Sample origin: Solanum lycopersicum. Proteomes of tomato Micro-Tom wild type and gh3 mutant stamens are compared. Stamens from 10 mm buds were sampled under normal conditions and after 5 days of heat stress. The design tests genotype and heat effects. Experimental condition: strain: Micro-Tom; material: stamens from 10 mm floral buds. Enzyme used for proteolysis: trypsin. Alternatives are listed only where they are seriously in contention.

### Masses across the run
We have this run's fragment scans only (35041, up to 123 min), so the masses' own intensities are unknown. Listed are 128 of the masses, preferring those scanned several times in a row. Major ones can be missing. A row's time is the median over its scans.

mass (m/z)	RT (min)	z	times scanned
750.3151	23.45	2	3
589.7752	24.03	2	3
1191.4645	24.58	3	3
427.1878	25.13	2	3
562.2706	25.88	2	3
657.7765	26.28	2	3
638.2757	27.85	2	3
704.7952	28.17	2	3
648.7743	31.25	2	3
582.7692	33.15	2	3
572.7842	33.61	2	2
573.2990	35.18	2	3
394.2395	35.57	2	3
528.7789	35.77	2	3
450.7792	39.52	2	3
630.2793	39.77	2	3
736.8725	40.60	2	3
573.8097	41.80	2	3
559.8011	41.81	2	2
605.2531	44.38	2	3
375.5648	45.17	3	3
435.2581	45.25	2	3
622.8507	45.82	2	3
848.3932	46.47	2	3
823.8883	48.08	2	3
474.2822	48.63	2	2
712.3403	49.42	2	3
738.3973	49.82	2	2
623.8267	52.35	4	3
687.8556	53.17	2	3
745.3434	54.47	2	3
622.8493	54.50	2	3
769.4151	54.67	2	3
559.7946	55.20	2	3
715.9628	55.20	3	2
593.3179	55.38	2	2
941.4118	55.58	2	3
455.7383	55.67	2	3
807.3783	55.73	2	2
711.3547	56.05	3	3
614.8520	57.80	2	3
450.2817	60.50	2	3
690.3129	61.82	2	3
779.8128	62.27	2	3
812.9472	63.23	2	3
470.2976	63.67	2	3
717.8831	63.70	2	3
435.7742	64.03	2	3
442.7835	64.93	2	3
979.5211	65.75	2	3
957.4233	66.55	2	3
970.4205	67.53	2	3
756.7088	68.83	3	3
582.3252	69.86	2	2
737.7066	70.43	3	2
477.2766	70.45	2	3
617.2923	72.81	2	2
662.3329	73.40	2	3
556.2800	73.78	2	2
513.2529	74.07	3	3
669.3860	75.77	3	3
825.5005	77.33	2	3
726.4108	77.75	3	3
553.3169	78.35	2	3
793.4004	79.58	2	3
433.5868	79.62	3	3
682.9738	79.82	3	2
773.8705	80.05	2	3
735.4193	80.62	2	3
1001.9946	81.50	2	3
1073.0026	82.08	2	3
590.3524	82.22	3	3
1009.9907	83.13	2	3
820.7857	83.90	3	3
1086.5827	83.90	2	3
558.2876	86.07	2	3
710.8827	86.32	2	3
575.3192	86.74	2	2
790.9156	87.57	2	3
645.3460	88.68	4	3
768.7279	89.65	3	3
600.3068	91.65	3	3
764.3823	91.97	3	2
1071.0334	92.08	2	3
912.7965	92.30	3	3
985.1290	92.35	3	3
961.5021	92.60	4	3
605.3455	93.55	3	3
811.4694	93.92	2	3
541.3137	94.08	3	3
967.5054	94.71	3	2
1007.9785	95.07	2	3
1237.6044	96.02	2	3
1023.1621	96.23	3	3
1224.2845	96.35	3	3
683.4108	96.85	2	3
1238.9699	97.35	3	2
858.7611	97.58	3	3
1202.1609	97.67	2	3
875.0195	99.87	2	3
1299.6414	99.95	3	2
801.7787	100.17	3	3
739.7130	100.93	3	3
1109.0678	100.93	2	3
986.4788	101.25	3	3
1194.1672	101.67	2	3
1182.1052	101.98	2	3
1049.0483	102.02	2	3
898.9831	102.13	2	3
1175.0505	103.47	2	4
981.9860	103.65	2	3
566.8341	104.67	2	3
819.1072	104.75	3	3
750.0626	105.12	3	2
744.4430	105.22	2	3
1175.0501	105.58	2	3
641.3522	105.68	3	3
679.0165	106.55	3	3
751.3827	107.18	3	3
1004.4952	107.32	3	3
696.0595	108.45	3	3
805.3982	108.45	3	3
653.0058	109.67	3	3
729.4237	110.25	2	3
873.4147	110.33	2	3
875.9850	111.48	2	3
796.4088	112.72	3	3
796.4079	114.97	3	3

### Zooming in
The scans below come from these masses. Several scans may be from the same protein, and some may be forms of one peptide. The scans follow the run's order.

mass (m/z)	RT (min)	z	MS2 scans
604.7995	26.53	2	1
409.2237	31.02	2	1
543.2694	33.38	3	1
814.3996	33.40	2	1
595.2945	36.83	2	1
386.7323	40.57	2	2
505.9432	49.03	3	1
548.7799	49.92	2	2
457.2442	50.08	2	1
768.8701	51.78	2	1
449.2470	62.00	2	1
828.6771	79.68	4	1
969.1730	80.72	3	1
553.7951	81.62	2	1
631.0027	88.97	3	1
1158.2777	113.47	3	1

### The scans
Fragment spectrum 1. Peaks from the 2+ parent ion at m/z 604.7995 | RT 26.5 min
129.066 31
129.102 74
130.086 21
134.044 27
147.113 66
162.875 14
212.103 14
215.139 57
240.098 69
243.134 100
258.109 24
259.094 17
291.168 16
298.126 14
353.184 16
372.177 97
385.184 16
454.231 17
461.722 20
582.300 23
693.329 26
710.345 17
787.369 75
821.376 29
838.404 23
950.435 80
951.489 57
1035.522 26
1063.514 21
ID: EQLQQQYGSK
ID confidence: 99%
Explained peaks:
y1 147.113
y3 291.168
y4 454.231
y6 710.345
y7 838.404
y8 951.489
b2 258.109
y1-H2O 129.102
y1-NH3 130.086
y6-NH3 693.329
y7-NH3 821.376
b2-H2O 240.098
b3-H2O 353.184
int. QQQ 385.184

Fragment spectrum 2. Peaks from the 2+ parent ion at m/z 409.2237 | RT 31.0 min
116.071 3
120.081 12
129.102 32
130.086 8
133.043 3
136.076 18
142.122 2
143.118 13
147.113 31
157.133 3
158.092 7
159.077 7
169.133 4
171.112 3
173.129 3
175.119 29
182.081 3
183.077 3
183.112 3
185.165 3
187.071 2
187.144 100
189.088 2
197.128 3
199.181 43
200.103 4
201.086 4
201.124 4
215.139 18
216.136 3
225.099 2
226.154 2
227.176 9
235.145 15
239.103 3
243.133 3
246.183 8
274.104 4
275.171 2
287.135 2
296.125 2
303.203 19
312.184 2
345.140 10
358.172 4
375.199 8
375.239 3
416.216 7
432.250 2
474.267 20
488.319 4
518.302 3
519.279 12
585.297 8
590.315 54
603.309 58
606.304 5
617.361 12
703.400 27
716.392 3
ID: TLEVAER
ID confidence: 99%
Explained peaks:
y1 175.119
y3 375.199
y4 474.267
y5 603.309
y6 716.392
b2 215.139
y1-NH3 158.092
y2-NH3 287.135
y3-NH3 358.172
y5-H2O 585.297
b2-H2O 197.128
a2 187.144
Looks chimeric with: ILASEGVK (2+, m/z 408.74): y1 147.113, b2 227.176, y2 246.183, y3 303.203, y5 519.279, y6 590.315, y7 703.400

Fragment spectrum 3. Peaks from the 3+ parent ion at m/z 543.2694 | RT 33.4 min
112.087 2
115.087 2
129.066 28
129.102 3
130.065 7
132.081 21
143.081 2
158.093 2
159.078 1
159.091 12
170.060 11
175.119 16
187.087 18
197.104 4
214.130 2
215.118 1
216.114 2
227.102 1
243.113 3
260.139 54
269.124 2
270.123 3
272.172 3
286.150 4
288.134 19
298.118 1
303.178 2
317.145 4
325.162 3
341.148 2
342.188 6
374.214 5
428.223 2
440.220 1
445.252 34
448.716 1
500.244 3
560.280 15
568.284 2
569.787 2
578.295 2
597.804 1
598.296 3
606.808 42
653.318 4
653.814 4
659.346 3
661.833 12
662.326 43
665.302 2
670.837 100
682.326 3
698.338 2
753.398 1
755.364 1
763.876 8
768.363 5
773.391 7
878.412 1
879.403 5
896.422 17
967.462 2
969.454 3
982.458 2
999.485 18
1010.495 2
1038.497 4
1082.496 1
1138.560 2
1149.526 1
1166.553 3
ID: TWQGRPENVDAAQR
ID confidence: 99%
Explained peaks:
y1 175.119
y2 303.178
y3 374.214
y4 445.252
y5 560.280
y6 659.346
y7 773.391
y9 999.485
y9^2 500.244
y10^2 578.295
y11^2 606.808
y12^2 670.837
y13^2 763.876
b2 288.134
b8 969.454
y1-NH3 158.093
y2-NH3 286.150
y4-NH3 428.223
y9-NH3 982.458
y10-NH3 1138.560
y10-NH3^2 569.787
y11-H2O^2 597.804
y11-NH3^2 598.296
y12-H2O^2 661.833
y12-NH3^2 662.326
y13-NH3^2 755.364
b2-H2O 270.123
a2 260.139
int. AA-CO 115.087
int. AA 143.081
int. GR 214.130
int. PE 227.102
int. PEN 341.148
int. QGR 342.188
imm(R-NH3) 112.087
imm(W) 159.091

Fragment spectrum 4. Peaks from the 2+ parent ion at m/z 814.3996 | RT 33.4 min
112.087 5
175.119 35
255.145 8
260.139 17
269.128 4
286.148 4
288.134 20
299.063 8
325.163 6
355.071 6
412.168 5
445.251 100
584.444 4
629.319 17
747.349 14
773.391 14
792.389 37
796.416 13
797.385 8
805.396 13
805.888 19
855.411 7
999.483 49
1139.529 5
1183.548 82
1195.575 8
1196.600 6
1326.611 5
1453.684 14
Same neutral mass as scan 3, at another charge and at about the same time. Recurring here: scan 3's b2, y1, y4, y7 and y9.
ID: TWQGRPENVDAAQR
ID confidence: 90%
Explained peaks:
y1 175.119
y4 445.251
y7 773.391
y9 999.483
b2 288.134
b5 629.319
b7 855.411
b10 1183.548
b13 1453.684
y2-NH3 286.148
y11-NH3 1195.575
a2 260.139
precursor-H2O^2 805.396
precursor-NH3^2 805.888
imm(R-NH3) 112.087

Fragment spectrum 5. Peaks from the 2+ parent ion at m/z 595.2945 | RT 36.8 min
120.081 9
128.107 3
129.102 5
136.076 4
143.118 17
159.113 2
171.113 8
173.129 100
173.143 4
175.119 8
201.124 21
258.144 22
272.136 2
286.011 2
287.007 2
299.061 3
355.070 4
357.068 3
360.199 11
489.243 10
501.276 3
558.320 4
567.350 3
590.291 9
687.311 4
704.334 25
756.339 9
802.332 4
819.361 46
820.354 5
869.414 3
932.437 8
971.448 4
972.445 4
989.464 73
ID: SIGLDNTEANR
ID confidence: 99%
Explained peaks:
y1 175.119
y3 360.199
y4 489.243
y5 590.291
y6 704.334
y7 819.361
y8 932.437
y9 989.464
b2 201.124
b3 258.144
y2-NH3 272.136
y6-NH3 687.311
y7-NH3 802.332
y9-H2O 971.448
y9-NH3 972.445
a2 173.129
int. IG-CO 143.118
int. IG 171.113

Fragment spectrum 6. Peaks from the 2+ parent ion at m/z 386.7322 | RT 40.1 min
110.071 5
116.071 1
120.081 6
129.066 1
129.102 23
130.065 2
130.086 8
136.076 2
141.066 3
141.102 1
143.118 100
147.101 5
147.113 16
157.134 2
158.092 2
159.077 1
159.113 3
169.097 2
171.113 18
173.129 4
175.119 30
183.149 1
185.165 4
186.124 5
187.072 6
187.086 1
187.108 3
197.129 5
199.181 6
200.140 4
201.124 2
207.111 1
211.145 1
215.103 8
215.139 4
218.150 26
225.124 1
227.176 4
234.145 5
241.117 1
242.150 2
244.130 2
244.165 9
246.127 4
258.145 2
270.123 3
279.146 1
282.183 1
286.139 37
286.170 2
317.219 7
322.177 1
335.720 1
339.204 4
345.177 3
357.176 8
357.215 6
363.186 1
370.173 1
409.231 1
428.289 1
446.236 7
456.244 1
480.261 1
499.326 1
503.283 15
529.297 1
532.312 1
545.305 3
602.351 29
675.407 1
ID: GIVDAVAK
ID confidence: 70%
Explained peaks:
y1 147.113
y2 218.150
y3 317.219
y5 503.283
y6 602.351
b2 171.113
b5 456.244
y1-H2O 129.102
y1-NH3 130.086
y2-H2O 200.140
y2-NH3 201.124
a2 143.118
int. DA-CO 159.077
int. DA 187.072
int. VD-CO 187.108
int. VD 215.103
int. AVA 242.150
int. VDA 286.139
int. DAVA 357.176

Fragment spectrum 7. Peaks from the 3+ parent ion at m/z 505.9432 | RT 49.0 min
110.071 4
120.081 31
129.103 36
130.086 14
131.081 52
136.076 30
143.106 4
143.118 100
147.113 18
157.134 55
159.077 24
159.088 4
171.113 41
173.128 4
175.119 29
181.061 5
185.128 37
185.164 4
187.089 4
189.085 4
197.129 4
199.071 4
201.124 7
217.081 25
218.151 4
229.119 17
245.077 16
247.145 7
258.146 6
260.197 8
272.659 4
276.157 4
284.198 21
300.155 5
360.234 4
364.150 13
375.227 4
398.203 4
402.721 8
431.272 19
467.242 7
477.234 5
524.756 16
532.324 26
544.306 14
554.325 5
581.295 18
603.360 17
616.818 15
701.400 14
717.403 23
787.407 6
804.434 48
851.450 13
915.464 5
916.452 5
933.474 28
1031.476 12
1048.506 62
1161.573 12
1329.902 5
ID: GILAIDESNATAGKR
ID confidence: 99%
Explained peaks:
y1 175.119
y3 360.234
y4 431.272
y5 532.324
y6 603.360
y7 717.403
y8 804.434
y8^2 402.721
y9 933.474
y9^2 467.242
y10 1048.506
y10^2 524.756
y11 1161.573
y11^2 581.295
y12^2 616.818
b2 171.113
b3 284.198
y5-NH3^2 258.146
y8-NH3 787.407
y9-H2O 915.464
y9-NH3 916.452
y10-NH3 1031.476
a2 143.118
int. LA-CO 157.134
int. LA 185.128
int. ES-CO 189.085
int. ES-H2O 199.071
int. ID-CO 201.124
int. ES 217.081
int. ID 229.119
int. DE 245.077
int. AID 300.155

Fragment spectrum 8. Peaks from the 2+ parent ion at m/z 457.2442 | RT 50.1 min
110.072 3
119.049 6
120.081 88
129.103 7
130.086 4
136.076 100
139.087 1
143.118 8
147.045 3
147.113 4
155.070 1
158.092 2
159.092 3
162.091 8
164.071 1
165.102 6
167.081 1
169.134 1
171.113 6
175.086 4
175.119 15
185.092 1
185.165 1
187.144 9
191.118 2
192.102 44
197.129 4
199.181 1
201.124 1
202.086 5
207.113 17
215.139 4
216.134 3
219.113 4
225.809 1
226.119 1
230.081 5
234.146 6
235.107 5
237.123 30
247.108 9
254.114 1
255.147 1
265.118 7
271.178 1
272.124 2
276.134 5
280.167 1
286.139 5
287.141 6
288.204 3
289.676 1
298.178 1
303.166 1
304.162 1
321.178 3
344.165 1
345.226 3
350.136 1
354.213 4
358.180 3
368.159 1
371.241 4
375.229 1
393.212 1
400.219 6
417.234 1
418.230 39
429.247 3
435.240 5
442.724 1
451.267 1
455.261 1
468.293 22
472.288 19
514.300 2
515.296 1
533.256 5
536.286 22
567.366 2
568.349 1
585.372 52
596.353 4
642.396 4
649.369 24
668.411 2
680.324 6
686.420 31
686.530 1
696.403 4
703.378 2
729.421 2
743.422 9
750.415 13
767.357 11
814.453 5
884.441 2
ID: YTLTM(+15.99)LR
ID confidence: 99%
Explained peaks:
y1 175.119
y2 288.204
y3 435.240
y4 536.286
y5 649.369
y6 750.415
b2 265.118
y1-NH3 158.092
y2-NH3 271.178
y4-CH4SO 472.288
y5-CH4SO 585.372
y6-CH4SO 686.420
b2-H2O 247.108
a2 237.123
imm(Y) 136.076
Looks chimeric with: VAFQPPVR (2+, m/z 457.27): b2 171.113, y3 371.241, y4 468.293, y5 596.353, y6 743.422, y7 814.453

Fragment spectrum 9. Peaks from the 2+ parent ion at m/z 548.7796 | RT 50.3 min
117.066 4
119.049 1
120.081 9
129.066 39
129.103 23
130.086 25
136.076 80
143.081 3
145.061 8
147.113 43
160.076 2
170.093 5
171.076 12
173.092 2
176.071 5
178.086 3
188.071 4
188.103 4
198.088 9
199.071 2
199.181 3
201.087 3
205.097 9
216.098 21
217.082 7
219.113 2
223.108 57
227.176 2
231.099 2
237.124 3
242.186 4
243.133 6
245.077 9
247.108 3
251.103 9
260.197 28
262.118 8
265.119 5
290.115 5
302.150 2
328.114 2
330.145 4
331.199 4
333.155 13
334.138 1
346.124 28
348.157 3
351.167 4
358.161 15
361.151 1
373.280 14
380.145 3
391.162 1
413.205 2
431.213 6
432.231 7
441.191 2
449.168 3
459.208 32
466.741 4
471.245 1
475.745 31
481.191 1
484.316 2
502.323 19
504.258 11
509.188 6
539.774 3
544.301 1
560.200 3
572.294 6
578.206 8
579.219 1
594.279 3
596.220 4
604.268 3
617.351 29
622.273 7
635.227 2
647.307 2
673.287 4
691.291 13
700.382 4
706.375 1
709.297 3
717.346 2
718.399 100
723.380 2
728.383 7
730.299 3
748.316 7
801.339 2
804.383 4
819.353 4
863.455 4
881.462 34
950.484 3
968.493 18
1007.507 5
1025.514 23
ID: AGSYTDELIK
ID confidence: 99%
Explained peaks:
y1 147.113
y2 260.197
y3 373.280
y4 502.323
y5 617.351
y6 718.399
y7 881.462
y8 968.493
y9 1025.514
b2 129.066
b3 216.098
y1-H2O 129.103
y1-NH3 130.086
y2-H2O 242.186
y4-H2O 484.316
y6-H2O 700.382
y7-H2O 863.455
y7-H2O^2 432.231
y8-H2O 950.484
y8-H2O^2 475.745
y9-H2O 1007.507
y9-H2O^2 504.258
b3-H2O 198.088
b4-H2O 361.151
b8-H2O 819.353
a3 188.103
precursor-H2O^2 539.774
int. GS-CO 117.066
int. GS 145.061
int. TD-H2O 199.071
int. LI-CO 199.181
int. TD 217.082
int. SY-CO 223.108
int. LI 227.176
int. YT-CO 237.124
int. EL 243.133
int. DE 245.077
int. YT-H2O 247.108
int. SY 251.103
int. YT 265.119
int. TDE-H2O 328.114
int. TDE 346.124
int. DEL 358.161
int. YTD 380.145
int. TDEL 459.208
int. DELI 471.245
int. YTDE 509.188
imm(Y) 136.076

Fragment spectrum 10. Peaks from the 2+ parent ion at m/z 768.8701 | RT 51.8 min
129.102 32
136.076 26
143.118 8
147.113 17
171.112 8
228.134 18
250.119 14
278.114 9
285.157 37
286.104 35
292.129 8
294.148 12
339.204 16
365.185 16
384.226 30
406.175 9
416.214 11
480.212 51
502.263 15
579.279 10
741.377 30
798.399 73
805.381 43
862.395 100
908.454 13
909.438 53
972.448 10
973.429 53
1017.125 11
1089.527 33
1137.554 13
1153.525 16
ID: VGLNYQGPEVDAM(+15.99)K
ID confidence: 99%
Explained peaks:
y1 147.113
y2 294.148
y3 365.185
y4 480.212
y5 579.279
y7 805.381
y8 862.395
y10 1153.525
b4 384.226
y4-CH4SO 416.214
y7-CH4SO 741.377
y8-CH4SO 798.399
y9-H2O 972.448
y9-NH3 973.429
y10-CH4SO 1089.527
a2 129.102
int. GL-CO 143.118
int. GL 171.112
int. LN 228.134
int. NY-CO 250.119
int. NY 278.114
int. GLN 285.157
int. YQ 292.129
int. NYQ 406.175
imm(Y) 136.076

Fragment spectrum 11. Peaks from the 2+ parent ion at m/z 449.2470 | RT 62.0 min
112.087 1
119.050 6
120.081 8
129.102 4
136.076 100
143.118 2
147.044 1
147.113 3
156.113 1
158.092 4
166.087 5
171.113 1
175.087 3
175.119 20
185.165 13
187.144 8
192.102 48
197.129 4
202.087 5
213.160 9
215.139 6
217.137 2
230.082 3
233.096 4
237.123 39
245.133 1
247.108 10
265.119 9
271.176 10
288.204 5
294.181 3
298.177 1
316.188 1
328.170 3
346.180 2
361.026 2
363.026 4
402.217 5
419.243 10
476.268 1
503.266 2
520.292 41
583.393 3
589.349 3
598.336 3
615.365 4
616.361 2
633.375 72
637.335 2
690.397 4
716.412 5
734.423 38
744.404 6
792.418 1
Relative to scan 8, the neutral mass is about 15.99 Da lighter. Recurring here: that scan's b2, y1 and y2. Shifted by that mass: scan 8's y3 to 419.243, y4 to 520.292, y5 to 633.375, y6 to 734.423.
ID: YTLTMLR
ID confidence: 99%
Explained peaks:
y1 175.119
y2 288.204
y3 419.243
y4 520.292
y5 633.375
y6 734.423
b2 265.119
y1-NH3 158.092
y2-NH3 271.176
y3-NH3 402.217
y4-NH3 503.266
y5-H2O 615.365
y6-H2O 716.412
b2-H2O 247.108
a2 237.123
int. TL-CO 187.144
int. TL-H2O 197.129
int. TL 215.139
int. ML-CO 217.137
int. TM 233.096
int. ML 245.133
int. TLT-H2O 298.177
int. TLT 316.188
int. LTM-H2O 328.170
int. LTM 346.180
imm(R-NH3) 112.087
imm(Y) 136.076

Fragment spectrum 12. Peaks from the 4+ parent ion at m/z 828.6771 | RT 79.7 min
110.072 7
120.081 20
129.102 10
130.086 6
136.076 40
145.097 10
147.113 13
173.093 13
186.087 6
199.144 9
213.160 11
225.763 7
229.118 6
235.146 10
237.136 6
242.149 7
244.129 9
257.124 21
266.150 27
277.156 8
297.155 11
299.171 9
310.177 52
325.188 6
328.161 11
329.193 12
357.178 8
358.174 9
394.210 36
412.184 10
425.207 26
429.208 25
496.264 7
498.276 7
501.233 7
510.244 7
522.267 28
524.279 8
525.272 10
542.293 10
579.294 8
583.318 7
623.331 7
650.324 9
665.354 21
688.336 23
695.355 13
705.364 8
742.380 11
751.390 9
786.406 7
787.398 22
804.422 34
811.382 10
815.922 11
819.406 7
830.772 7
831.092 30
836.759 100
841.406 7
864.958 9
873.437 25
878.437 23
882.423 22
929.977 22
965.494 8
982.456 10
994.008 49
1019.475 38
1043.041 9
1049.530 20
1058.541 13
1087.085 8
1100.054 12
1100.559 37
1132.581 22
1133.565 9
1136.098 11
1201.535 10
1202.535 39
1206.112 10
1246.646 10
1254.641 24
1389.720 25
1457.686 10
ID: TAANAIYVPPAQQGAIDLQSGILHAEEKDYK
ID confidence: 99%
Explained peaks:
y1 147.113
y2 310.177
y3 425.207
y4^2 277.156
y6 811.382
y7 882.423
y8 1019.475
y8^2 510.244
y9 1132.581
y10^2 623.331
y12 1389.720
y12^2 695.355
y14^2 815.922
y15^2 873.437
y16^2 929.977
y17^2 965.494
y18^2 994.008
y22^2 1206.112
y23^2 1254.641
y23^3 836.759
b2 173.093
b3 244.129
b4 358.174
b5 429.208
b6 542.293
b7 705.364
b8 804.422
y1-H2O 129.102
y1-NH3 130.086
y8-H2O^2 501.233
y19-NH3^2 1049.530
b5-NH3 412.184
b6-H2O 524.279
b6-NH3 525.272
b7-NH3 688.336
b8-H2O 786.406
b8-NH3 787.398
a2 145.097
int. AN 186.087
int. ID 229.118
int. LQ 242.149
int. QQ 257.124
int. PPA 266.150
int. PAQ 297.155
int. NAI 299.171
int. AQQ 328.161
int. DLQ 357.178
int. PPAQ 394.210
int. PPAQQ 522.267
imm(H) 110.072
imm(Y) 136.076

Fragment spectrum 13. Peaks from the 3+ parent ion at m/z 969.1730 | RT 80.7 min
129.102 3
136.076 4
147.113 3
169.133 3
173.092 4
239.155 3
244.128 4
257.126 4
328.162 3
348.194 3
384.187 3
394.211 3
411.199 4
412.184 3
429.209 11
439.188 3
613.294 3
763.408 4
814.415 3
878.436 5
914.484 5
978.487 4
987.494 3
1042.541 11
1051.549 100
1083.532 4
Against scan 12, this peptide measures about 406.18 Da lighter. Shared peaks include scan 12's b2, b3, b5 and y1. Shifted by that mass, divided by the ion's charge: that scan's y8 to 613.294 (y5 here), y23^2 to 1051.549 (y20^2 here).
ID: TAANAIYVPPAQQGAIDLQSGILHAEEK
ID confidence: 60%
Explained peaks:
y1 147.113
y5 613.294
y20^2 1051.549
b2 173.092
b3 244.128
b5 429.209
y1-H2O 129.102
y20-H2O^2 1042.541
b5-H2O 411.199
b5-NH3 412.184
int. QQ 257.126
int. AQQ 328.162
int. AIY 348.194
int. PPAQ 394.211
imm(Y) 136.076

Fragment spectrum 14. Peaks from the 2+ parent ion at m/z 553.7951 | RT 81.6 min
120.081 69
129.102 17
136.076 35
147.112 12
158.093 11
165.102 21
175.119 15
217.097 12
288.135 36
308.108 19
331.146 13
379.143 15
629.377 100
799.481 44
ID: FC(+57.02)AVPPFLR
ID confidence: 99%
Explained peaks:
y1 175.119
y5 629.377
y7 799.481
b2 308.108
b3 379.143
y1-NH3 158.093
int. C(+57.02)AV 331.146
imm(F) 120.081

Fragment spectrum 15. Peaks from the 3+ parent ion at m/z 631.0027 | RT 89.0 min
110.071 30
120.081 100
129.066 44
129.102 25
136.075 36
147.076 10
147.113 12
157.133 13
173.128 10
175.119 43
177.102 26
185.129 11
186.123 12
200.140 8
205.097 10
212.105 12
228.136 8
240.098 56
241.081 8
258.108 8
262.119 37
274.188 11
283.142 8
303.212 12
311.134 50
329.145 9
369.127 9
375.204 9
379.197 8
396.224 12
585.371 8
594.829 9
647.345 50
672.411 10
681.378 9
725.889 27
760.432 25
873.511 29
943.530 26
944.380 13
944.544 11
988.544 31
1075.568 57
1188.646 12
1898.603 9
ID: EQAIFNLSDLLSQEKR
ID confidence: 99%
Explained peaks:
y1 175.119
y2 303.212
y5 647.345
y6 760.432
y7 873.511
y8 988.544
y9 1075.568
y10 1188.646
y10^2 594.829
b2 258.108
b3 329.145
b2-H2O 240.098
b2-NH3 241.081
b3-H2O 311.134
int. AI-CO 157.133
int. AI 185.129
int. NL-CO 200.140
int. NL 228.136
int. FN 262.119
int. IFN 375.204
imm(F) 120.081

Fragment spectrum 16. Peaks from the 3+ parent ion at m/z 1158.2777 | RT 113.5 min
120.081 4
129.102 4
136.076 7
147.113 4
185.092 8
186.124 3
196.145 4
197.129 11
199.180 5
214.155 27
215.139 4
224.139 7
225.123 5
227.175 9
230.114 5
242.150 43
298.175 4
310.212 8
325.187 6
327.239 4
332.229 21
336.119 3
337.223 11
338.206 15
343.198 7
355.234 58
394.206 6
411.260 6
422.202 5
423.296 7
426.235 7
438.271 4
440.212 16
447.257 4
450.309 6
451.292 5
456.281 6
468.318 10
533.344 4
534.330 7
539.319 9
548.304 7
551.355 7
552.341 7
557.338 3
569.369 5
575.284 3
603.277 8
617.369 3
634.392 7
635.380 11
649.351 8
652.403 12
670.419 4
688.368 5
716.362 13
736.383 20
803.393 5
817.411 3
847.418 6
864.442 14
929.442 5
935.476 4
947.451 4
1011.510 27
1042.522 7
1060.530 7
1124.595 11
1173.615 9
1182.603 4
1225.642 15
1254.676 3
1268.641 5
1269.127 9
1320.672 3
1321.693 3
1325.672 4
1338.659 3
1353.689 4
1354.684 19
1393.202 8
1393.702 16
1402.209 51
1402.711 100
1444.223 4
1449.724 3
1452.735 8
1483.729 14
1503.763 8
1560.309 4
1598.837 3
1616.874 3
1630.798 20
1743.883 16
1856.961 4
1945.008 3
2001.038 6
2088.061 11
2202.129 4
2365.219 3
ID: QLLLTTPGLGDYISGSILFEETLFQSTTDGKK
ID confidence: 99%
Explained peaks:
y1 147.113
y3 332.229
y4 447.257
y5 548.304
y6 649.351
y7 736.383
y8 864.442
y9 1011.510
y10 1124.595
y11 1225.642
y12 1354.684
y13 1483.729
y14 1630.798
y15 1743.883
y16 1856.961
y19 2088.061
y21^2 1182.603
y25^2 1353.689
y26^2 1402.209
y27^2 1452.735
b2 242.150
b3 355.234
b4 468.318
b5 569.369
b6 670.419
y1-H2O 129.102
y8-NH3 847.418
y26-H2O^2 1393.202
y26-NH3^2 1393.702
y27-NH3^2 1444.223
b2-H2O 224.139
b2-NH3 225.123
b3-H2O 337.223
b3-NH3 338.206
b4-H2O 450.309
b4-NH3 451.292
b5-H2O 551.355
b5-NH3 552.341
b6-H2O 652.403
b12-H2O 1254.676
b16-H2O 1598.837
a2 214.155
a3 327.239
int. GK 186.124
int. LT-H2O 197.129
int. LL-CO 199.180
int. LT 215.139
int. LL 227.175
int. PGLG 325.187
int. GDY 336.119
int. PGLGD 440.212
int. PGLGDY 603.277
imm(F) 120.081
imm(Y) 136.076
y26^2 M+1 1402.711

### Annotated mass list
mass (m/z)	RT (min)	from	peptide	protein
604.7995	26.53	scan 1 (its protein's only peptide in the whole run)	EQLQQQYGSK	CCR4-NOT transcription complex subunit 11 (A0A3Q7G1N5) (rests on one peptide)
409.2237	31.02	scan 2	TLEVAER	Fructose-bisphosphate aldolase (A0A3Q7GAX9)
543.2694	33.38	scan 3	TWQGRPENVDAAQR	Fructose-bisphosphate aldolase (A0A3Q7GAX9)
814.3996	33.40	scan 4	TWQGRPENVDAAQR	Fructose-bisphosphate aldolase (A0A3Q7GAX9)
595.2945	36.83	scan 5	SIGLDNTEANR	Fructose-bisphosphate aldolase (A0A3Q7GAX9)
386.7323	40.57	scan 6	GIVDAVAK (uncertain)	SEC7 domain-containing protein (A0A3Q7GH03), if the peptide is right
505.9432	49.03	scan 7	GILAIDESNATAGKR	Fructose-bisphosphate aldolase (A0A3Q7GAX9)
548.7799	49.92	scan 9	AGSYTDELIK	Fructose-bisphosphate aldolase (A0A3Q7GAX9)
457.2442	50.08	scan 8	YTLTM(+15.99)LR	Fructose-bisphosphate aldolase (A0A3Q7GAX9)
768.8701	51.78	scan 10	VGLNYQGPEVDAM(+15.99)K	SEC7 domain-containing protein (A0A3Q7GH03)
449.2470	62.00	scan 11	YTLTMLR	Fructose-bisphosphate aldolase (A0A3Q7GAX9)
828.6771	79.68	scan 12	TAANAIYVPPAQQGAIDLQSGILHAEEKDYK	SEC7 domain-containing protein (A0A3Q7GH03)
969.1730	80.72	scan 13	TAANAIYVPPAQQGAIDLQSGILHAEEK (uncertain)	SEC7 domain-containing protein (A0A3Q7GH03), if the peptide is right
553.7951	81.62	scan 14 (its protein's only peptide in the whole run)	FC(+57.02)AVPPFLR	phospholipase A2 (A0A3Q7H521) (rests on one peptide)
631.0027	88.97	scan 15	EQAIFNLSDLLSQEKR	SEC7 domain-containing protein (A0A3Q7GH03)
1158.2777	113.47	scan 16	QLLLTTPGLGDYISGSILFEETLFQSTTDGKK	Fructose-bisphosphate aldolase (A0A3Q7GAX9)

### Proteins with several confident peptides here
- Scans 2, 3, 4, 5, 7, 8, 9, 11 and 16: 7 peptides of Fructose-bisphosphate aldolase (LOC101264821, A0A3Q7GAX9). These scans cover residues 45-54, 65-79, 82-92, 97-128, 236-242, 286-292 and 345-358 of its 395 residues.
- Scans 10, 12 and 15: 3 peptides of SEC7 domain-containing protein (A0A3Q7GH03). These scans cover residues 47-62, 196-226 and 275-288 of its 1919 residues. Scans 6 and 13 may belong here too.